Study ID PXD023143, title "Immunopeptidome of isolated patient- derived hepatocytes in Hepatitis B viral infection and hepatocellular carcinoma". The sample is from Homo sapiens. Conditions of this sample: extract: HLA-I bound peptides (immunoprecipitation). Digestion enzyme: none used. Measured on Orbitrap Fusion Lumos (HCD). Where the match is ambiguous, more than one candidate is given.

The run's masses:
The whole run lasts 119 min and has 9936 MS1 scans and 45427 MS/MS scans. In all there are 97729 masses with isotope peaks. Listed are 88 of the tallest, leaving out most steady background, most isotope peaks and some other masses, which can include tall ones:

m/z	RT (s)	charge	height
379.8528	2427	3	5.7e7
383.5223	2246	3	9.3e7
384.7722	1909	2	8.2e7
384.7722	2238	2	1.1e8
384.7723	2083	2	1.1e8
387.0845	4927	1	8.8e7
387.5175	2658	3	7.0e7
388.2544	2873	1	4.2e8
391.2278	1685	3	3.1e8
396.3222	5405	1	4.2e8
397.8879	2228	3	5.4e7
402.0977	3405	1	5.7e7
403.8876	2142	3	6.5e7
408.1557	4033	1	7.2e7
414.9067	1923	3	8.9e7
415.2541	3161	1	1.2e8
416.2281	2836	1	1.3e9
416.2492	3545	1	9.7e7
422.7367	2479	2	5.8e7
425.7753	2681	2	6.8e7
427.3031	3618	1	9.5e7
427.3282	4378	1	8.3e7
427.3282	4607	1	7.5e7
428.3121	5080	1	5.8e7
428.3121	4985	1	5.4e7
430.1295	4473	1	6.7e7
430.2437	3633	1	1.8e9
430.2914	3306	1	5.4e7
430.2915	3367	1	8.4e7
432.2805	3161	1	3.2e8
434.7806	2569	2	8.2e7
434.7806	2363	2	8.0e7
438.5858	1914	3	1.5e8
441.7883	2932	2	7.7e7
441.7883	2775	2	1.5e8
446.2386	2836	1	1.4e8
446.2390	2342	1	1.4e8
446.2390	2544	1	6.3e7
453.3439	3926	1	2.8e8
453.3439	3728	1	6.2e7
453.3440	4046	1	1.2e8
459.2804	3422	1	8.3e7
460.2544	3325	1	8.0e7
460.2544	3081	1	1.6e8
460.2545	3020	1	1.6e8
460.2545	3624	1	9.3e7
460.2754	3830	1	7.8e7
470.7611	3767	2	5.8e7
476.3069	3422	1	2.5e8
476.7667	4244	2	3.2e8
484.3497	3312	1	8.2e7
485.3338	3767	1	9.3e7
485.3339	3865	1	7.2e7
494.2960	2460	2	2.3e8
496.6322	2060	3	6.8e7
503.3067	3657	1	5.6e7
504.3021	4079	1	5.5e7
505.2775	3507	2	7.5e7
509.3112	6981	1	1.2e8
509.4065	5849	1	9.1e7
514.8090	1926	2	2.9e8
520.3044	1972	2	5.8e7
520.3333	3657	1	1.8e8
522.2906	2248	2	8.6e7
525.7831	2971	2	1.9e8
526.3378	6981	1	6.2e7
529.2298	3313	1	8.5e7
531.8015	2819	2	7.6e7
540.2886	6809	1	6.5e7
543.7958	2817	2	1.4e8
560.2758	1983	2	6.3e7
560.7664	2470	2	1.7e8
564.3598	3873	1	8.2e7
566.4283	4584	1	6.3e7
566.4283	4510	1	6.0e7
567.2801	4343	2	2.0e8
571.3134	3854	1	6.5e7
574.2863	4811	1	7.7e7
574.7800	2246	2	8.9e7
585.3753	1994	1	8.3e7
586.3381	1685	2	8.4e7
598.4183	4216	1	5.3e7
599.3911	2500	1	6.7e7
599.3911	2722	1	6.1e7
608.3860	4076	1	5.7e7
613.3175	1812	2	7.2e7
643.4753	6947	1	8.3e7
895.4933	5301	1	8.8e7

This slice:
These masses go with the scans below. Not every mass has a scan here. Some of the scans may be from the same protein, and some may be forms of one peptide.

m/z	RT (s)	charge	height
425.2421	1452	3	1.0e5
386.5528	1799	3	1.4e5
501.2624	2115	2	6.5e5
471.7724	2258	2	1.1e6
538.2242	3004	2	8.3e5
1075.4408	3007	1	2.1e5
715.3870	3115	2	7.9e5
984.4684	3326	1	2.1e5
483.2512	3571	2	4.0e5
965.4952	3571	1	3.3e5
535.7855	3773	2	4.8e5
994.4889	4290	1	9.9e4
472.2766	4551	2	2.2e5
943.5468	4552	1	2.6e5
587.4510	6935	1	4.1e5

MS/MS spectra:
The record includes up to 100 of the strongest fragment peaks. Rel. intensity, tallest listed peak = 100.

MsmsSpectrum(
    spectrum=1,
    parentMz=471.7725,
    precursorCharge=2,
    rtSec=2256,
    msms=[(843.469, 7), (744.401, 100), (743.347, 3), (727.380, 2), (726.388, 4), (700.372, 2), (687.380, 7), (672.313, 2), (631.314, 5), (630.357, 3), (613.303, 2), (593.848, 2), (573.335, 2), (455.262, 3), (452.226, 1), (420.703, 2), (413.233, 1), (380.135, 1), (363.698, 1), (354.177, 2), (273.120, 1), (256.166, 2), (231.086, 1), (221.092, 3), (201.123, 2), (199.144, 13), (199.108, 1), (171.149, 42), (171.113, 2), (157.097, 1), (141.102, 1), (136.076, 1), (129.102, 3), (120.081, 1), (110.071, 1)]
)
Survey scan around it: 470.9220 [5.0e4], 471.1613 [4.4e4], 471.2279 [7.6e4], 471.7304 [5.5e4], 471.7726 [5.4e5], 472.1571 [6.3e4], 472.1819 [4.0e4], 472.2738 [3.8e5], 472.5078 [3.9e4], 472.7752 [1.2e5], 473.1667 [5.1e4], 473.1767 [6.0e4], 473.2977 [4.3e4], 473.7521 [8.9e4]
Assigned peaks:
ion	m/z
int(VG-CO)	129.102
int(VG)	157.097
int(TP-CO)	171.113
a2	171.149
int(TP)	199.108
b2	199.144
b3	256.166
int(GGGT)	273.120
y8-H2O²⁺	363.698
y9-H2O²⁺	413.233
y4-NH3	455.262
y5	573.335
y6	630.357
y7	687.380
y8-H2O	726.388
y8-NH3	727.380
y8	744.401
y9	843.469
Putative peptide: VVGGGTPSRL, 98%
Protein: Dehydrogenase/reductase SDR family member 4 (DHRS4, Q9BTZ2)

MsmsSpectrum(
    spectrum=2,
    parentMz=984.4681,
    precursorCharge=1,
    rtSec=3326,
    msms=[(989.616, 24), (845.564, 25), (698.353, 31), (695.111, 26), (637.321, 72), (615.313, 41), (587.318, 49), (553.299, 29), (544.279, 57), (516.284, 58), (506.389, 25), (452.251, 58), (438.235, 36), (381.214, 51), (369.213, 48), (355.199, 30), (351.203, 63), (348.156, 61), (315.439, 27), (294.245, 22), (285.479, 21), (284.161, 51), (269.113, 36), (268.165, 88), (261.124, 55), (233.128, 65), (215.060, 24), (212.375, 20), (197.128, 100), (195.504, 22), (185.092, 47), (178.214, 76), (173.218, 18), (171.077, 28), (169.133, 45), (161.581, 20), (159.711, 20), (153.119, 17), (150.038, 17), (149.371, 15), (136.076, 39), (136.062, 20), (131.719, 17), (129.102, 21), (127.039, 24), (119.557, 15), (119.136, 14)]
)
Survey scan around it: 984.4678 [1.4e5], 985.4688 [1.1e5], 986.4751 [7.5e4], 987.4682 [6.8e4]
Assigned peaks:
ion	m/z
imm. Y	136.076
a2	233.128
b2	261.124
int(PVA)	268.165
y2	269.113
int(SPV)	284.161
b3	348.156
int(SPVA)	355.199
int(PVAT)	369.213
int(PSPV)	381.214
int(PSPVA)	452.251
a5	516.284
b5	544.279
int(PSPVAT)	553.299
a6	587.318
b6	615.313
y6	637.321
b7-H2O	698.353
Putative peptide: YPSPVATSY, 99%
Protein: Early growth response protein 1 (EGR1, P18146)

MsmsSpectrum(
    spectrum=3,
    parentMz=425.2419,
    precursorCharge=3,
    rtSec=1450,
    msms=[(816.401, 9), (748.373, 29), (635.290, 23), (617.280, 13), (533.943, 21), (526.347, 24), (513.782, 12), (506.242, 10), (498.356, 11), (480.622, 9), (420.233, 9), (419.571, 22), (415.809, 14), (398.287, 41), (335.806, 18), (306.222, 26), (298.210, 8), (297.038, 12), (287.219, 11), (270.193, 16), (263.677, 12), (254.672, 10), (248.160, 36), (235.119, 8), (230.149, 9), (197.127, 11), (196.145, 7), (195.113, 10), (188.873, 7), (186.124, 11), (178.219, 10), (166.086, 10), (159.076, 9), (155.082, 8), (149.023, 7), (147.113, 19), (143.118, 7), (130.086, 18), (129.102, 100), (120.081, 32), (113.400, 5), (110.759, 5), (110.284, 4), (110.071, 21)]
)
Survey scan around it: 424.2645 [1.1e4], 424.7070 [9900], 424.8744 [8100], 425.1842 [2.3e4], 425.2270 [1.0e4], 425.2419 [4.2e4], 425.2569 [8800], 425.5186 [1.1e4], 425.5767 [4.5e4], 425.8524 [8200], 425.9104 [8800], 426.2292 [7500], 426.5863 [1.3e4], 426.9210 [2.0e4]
Assigned peaks:
ion	m/z
y1-H2O	129.102
y1-NH3	130.086
y1	147.113
y2-H2O	230.149
y2	248.160
b4-H2O²⁺	254.672
b4²⁺	263.677
b3	398.287
prec-NH3³⁺	419.571
y4	506.242
b8²⁺	513.782
b4	526.347
y5-H2O	617.280
y5	635.290
y6	748.373
Putative peptide: LKRQLEEETK, 95%
Protein: Myosin-4 (MYH4, Q9Y623)

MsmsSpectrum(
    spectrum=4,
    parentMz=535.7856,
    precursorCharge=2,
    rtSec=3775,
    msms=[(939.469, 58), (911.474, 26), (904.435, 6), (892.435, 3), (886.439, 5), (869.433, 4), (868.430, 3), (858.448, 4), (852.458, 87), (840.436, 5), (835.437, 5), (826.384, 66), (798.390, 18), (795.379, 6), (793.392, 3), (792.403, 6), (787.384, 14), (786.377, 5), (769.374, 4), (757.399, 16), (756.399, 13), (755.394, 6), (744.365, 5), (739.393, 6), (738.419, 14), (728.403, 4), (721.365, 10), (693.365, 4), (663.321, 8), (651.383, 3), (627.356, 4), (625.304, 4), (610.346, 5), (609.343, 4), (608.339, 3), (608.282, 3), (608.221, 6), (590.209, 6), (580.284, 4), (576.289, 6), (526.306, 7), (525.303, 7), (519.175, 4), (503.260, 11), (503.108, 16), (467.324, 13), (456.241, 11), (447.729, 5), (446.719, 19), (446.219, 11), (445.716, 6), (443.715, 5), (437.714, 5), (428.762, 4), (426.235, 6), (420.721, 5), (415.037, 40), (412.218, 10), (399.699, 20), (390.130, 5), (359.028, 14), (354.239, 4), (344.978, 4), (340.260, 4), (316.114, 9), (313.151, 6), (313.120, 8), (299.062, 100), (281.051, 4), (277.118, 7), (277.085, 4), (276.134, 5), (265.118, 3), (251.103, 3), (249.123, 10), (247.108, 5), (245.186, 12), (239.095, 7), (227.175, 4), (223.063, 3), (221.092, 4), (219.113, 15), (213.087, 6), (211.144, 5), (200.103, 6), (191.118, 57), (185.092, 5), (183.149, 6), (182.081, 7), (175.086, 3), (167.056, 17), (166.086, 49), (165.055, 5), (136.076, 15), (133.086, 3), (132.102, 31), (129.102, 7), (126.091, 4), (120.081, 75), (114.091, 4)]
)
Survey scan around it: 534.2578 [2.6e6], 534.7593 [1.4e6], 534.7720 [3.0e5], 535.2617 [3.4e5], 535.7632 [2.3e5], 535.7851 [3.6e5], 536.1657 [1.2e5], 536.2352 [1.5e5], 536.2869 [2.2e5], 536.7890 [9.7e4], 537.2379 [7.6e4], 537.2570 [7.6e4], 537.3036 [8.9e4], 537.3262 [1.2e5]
Assigned peaks:
ion	m/z
y1-H2O	114.091
imm. F	120.081
y1	132.102
imm. Y	136.076
a2	191.118
b2	219.113
y2-H2O	227.175
y2	245.186
b5	576.289
y5	651.383
b6	663.321
y6	738.419
a7	798.390
b7	826.384
y7-NH3	835.437
y7	852.458
a8	911.474
b8	939.469
Putative peptide: AFNSRSYLI, 95%
Protein: Zinc finger protein 267 (ZNF267, Q14586)

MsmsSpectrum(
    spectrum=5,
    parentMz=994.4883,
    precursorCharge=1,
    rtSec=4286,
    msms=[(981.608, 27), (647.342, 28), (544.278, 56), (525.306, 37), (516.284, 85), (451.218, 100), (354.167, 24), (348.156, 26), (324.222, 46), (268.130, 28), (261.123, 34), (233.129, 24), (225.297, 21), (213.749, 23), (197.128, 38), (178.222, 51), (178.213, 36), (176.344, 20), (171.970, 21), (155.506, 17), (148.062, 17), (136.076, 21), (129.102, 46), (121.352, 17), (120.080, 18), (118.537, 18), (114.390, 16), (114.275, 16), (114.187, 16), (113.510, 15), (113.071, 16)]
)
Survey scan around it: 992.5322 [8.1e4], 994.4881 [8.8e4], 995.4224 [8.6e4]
Assigned peaks:
ion	m/z
imm. F	120.080
imm. Y	136.076
a2	233.129
b2	261.123
b3	348.156
y3	354.167
y4	451.218
a5	516.284
b5	544.278
y6	647.342
Putative peptide: YPSPVPTSF, 99%
Protein: Early growth response protein 1 (EGR1, P18146)

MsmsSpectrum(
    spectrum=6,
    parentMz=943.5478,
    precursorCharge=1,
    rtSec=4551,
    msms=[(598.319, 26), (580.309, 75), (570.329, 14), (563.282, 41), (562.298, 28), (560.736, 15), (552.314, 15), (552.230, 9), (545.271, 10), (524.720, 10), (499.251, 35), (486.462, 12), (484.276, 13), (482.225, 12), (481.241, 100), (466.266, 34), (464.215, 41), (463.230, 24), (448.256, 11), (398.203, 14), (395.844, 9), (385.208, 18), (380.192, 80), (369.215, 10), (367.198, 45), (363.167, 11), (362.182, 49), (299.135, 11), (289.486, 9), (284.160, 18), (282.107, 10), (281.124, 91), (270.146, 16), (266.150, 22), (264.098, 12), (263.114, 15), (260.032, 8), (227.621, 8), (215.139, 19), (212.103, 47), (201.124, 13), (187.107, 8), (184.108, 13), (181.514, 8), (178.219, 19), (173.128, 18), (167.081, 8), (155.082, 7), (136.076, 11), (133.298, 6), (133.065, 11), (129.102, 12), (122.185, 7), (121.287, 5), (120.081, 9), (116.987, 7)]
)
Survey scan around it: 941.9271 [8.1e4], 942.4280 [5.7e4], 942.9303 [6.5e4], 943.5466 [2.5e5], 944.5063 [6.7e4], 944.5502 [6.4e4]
Assigned peaks:
ion	m/z
a2	184.108
b2	212.103
y2-H2O	215.139
int(PSV-H2O)	266.150
int(PSV)	284.160
b3	299.135
b4-H2O	380.192
int(PSVT)	385.208
b4	398.203
b5-H2O	481.241
b5-NH3	482.225
int(PSVTV)	484.276
b5	499.251
b6-H2O	580.309
b6	598.319
Putative peptide: NPSVTVITI, 95%
Protein: AP-1 complex subunit gamma-1 (AP1G1, O43747)

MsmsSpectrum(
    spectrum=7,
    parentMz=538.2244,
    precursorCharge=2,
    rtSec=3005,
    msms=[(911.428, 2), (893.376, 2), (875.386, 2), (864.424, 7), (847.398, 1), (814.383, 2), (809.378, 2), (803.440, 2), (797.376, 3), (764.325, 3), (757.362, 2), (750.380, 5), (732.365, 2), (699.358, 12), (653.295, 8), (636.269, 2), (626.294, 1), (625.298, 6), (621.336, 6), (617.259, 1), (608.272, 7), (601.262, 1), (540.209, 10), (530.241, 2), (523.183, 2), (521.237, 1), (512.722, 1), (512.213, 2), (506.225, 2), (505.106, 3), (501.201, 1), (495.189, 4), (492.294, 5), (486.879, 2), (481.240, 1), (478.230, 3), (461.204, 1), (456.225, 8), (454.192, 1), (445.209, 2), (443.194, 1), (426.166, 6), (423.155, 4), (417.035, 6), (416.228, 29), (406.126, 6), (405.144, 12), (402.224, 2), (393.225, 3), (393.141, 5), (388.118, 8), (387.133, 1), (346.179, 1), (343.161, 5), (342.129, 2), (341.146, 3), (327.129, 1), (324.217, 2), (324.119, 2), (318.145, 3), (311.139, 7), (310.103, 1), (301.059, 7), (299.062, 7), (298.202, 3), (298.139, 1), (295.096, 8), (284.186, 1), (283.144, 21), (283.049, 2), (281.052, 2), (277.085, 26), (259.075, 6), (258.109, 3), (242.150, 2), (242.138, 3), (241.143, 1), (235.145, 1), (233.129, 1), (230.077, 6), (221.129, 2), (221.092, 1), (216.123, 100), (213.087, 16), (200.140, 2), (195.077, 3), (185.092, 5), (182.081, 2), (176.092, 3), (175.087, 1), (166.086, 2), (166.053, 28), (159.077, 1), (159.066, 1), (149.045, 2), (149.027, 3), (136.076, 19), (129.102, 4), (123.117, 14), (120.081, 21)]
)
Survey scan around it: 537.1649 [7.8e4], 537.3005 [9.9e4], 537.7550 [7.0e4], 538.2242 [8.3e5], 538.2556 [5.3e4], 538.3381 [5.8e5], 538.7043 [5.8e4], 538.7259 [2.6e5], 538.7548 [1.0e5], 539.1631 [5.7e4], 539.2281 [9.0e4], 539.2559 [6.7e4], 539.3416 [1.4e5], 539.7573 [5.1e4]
Assigned peaks:
ion	m/z
imm. F	120.081
imm. Y	136.076
y1	166.053
y2-H2O	277.085
a2	283.144
y2	295.096
b2	311.139
int(DNI)	343.161
int(YDN)	393.141
y3-H2O	405.144
y3-NH3	406.126
y3	423.155
b3	426.166
prec-CH4SO²⁺	506.225
a4	512.213
b4-NH3	523.183
b4	540.209
a5	625.298
b5-NH3	636.269
b5	653.295
b6-NH3	764.325
b7-NH3	893.376
Putative peptide: FYDNIQEM(ox), 99%
Protein: Sodium- and chloride-dependent GABA transporter 1 (SLC6A1, P30531)

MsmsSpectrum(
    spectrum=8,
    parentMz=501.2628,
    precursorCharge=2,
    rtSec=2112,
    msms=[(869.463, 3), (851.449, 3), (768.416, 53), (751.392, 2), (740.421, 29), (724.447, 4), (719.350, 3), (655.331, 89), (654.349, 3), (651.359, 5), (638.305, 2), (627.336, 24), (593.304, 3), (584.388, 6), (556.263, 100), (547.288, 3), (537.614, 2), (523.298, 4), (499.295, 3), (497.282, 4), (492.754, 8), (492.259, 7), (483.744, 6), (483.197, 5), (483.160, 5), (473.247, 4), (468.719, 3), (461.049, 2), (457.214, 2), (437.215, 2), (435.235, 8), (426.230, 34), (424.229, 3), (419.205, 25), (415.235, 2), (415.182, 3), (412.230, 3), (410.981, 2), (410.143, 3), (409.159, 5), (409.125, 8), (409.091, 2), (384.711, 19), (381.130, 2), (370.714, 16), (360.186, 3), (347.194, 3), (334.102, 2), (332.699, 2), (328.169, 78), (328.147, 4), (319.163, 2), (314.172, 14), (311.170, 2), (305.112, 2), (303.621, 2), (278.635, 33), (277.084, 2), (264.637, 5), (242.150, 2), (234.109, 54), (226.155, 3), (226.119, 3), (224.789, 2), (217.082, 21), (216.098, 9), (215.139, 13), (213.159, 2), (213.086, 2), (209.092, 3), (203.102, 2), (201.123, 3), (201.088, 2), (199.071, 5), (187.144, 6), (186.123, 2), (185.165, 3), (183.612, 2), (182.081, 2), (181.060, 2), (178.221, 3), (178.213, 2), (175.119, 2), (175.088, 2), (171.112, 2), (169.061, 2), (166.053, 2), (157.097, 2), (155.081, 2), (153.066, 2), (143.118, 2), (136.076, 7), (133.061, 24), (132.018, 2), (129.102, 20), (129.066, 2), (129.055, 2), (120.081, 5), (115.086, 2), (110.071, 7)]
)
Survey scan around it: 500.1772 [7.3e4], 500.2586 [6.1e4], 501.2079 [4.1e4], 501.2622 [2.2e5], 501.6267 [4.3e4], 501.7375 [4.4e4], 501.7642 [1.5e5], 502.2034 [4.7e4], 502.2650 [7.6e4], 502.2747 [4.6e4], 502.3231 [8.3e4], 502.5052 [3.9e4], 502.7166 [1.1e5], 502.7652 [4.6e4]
Assigned peaks:
ion	m/z
imm. H	110.071
imm. F	120.081
y1	133.061
int(VI-CO)	185.165
int(IT-CO)	187.144
int(VI)	213.159
int(IT)	215.139
y2-H2O	216.098
y2-NH3	217.082
y2	234.109
b4²⁺	278.635
b5-H2O²⁺	319.163
b5²⁺	328.169
y3	347.194
b6²⁺	384.711
b3	419.205
b7-H2O²⁺	426.230
b7²⁺	435.235
prec-H2O²⁺	492.259
b4	556.263
a5	627.336
b5-NH3	638.305
b5	655.331
a6	740.421
b6-NH3	751.392
b6	768.416
b7-H2O	851.449
b7	869.463
Putative peptide: RFDHVITN, 90%
Protein: Complement C1q subcomponent subunit B (C1QB, P02746)

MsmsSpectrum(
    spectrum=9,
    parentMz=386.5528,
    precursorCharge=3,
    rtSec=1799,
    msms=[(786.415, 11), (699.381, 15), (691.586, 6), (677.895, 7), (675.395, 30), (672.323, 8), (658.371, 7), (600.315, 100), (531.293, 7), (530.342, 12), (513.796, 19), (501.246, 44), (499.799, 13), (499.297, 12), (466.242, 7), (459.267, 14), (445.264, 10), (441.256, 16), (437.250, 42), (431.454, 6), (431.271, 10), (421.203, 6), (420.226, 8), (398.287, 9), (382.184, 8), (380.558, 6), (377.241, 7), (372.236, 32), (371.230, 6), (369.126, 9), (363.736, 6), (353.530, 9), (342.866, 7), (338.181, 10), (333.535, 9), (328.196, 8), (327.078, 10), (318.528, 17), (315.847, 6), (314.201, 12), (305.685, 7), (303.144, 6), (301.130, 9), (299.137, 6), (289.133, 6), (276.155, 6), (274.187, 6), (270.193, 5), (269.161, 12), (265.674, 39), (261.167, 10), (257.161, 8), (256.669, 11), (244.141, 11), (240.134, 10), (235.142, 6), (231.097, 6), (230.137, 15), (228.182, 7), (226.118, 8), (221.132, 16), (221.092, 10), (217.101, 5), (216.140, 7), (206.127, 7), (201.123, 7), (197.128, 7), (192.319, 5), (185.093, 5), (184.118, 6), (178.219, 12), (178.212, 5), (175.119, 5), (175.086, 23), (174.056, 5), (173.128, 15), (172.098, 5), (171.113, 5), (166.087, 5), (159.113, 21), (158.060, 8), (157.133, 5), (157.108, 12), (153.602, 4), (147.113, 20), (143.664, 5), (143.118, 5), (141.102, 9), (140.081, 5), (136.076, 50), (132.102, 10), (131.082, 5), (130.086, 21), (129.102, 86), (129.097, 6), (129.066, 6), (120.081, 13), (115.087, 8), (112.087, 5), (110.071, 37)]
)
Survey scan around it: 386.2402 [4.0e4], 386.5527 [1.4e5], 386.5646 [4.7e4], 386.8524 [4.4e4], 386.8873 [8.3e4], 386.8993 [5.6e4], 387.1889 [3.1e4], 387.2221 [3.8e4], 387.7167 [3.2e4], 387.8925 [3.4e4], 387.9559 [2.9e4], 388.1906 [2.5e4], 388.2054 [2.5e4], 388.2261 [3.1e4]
Assigned peaks:
ion	m/z
imm. R-NH3	112.087
imm. Y	136.076
b4-H2O²⁺	221.132
b4²⁺	230.137
b2	244.141
y2-NH3	257.161
y2	274.187
b3	372.236
y3-NH3	420.226
a4	431.271
y3	437.250
b4-H2O	441.256
b4	459.267
y4	600.315
y5	699.381
y6	786.415
Putative peptide: RSKSVYYRV, 99%
Protein: Golgi resident protein GCP60 (ACBD3, Q9H3P7)

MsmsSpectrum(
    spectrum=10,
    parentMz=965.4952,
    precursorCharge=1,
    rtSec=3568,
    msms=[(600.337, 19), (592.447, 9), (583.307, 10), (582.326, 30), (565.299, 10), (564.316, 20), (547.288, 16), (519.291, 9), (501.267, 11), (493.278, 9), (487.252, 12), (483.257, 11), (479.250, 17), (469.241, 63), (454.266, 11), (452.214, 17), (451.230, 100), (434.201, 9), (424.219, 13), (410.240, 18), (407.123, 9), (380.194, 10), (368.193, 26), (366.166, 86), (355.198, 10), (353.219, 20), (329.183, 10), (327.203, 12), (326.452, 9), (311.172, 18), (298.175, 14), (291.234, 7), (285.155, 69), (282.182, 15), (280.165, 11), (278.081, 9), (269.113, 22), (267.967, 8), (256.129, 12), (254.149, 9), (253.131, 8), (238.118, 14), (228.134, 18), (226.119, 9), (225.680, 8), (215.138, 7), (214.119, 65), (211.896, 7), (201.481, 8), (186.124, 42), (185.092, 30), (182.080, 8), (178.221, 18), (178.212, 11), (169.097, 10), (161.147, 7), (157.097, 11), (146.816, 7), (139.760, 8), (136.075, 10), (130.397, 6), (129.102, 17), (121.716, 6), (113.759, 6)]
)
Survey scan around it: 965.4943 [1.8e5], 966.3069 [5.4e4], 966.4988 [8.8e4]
Assigned peaks:
ion	m/z
imm. Y	136.075
int(PS-CO)	157.097
y1	182.080
int(PS)	185.092
a2	186.124
b2	214.119
int(TL)	215.138
y2	269.113
int(LPS-H2O)	280.165
b3	285.155
int(LPS)	298.175
y3	366.166
b4-H2O	368.193
b5-H2O	469.241
y4	479.250
b5	487.252
b6-H2O	582.326
b6-NH3	583.307
b6	600.337
Putative peptide: NVATTLPSY, 99%
Protein: NEDD4 family-interacting protein 1 (NDFIP1, Q9BT67)

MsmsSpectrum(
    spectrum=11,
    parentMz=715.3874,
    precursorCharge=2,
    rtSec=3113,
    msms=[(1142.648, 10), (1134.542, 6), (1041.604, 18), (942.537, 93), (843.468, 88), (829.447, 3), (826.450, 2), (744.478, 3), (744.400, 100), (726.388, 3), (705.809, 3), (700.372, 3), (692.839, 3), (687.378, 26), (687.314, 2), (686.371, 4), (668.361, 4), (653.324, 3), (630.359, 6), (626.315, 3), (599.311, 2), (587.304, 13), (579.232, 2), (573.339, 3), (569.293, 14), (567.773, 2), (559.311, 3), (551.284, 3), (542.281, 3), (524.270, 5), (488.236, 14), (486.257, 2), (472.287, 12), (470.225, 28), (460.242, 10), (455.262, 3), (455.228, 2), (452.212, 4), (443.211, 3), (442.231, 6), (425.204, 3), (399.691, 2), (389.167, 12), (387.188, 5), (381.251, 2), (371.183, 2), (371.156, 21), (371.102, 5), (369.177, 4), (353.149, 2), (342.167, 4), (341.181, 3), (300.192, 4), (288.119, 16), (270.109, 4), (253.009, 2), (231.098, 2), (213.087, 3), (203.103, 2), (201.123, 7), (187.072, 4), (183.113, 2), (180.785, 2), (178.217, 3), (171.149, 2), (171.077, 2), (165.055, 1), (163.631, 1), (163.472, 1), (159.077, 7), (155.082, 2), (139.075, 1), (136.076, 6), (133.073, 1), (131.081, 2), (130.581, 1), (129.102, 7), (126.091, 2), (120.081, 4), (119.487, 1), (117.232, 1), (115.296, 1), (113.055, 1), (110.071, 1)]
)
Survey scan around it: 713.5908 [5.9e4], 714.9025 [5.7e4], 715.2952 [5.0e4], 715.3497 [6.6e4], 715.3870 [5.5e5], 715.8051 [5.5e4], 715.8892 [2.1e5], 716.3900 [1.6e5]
Against scan 1, this peptide measures about 487.23 Da heavier. The peaks in common include scan 1's y5, y6, y7, y8 and y9. Moved by the same mass: that scan's b2 to 686.371 (b7 here).
Assigned peaks:
ion	m/z
a2	131.081
b2	159.077
int(TV-H2O)	183.113
int(GE)	187.072
int(TV)	201.123
int(ET-CO)	203.103
int(ET-H2O)	213.087
int(ET)	231.098
b3-H2O	270.109
b3	288.119
int(TVV)	300.192
b4-H2O	371.156
int(GETV)	387.188
b4	389.167
y4-NH3	455.262
a5	460.242
b5-H2O	470.225
y4	472.287
b5	488.236
a6	559.311
b6-H2O	569.293
y5	573.339
b6	587.304
y6	630.359
b7-H2O	668.361
b7	686.371
y7	687.378
y8-H2O	726.388
y8	744.400
y9-NH3	826.450
y9	843.468
y10	942.537
y11	1041.604
y12	1142.648
Putative peptide: TGETVVVGGGTPSRL, 99%
Protein: Dehydrogenase/reductase SDR family member 4 (DHRS4, Q9BTZ2)

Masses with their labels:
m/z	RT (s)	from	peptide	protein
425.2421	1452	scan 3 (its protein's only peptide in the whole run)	LKRQLEEETK	MYH4 (rests on one peptide)
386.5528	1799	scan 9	RSKSVYYRV	ACBD3
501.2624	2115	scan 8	RFDHVITN	C1QB
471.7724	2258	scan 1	VVGGGTPSRL	DHRS4
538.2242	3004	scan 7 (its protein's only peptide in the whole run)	FYDNIQEM(ox)	SLC6A1 (rests on one peptide)
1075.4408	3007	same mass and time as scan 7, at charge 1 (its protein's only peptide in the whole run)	FYDNIQEM(ox)	SLC6A1 (rests on one peptide)
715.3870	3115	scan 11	TGETVVVGGGTPSRL	DHRS4
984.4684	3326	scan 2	YPSPVATSY	EGR1
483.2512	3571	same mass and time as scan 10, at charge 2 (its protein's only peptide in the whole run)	NVATTLPSY	NDFIP1 (rests on one peptide)
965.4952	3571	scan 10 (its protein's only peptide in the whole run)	NVATTLPSY	NDFIP1 (rests on one peptide)
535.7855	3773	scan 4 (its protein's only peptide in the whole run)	AFNSRSYLI	ZNF267 (rests on one peptide)
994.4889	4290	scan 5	YPSPVPTSF	EGR1
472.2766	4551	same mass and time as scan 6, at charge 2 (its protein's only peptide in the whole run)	NPSVTVITI	AP1G1 (rests on one peptide)
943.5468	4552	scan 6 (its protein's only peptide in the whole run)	NPSVTVITI	AP1G1 (rests on one peptide)
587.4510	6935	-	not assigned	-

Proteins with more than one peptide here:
- Scans 1 and 11: 2 peptides of Dehydrogenase/reductase SDR family member 4 (DHRS4, Q9BTZ2). These scans cover residues 264-278 of its 278 residues.
- Scans 2 and 5: 2 peptides of Early growth response protein 1 (EGR1, P18146). These scans cover residues 442-450 and 466-474 of its 543 residues.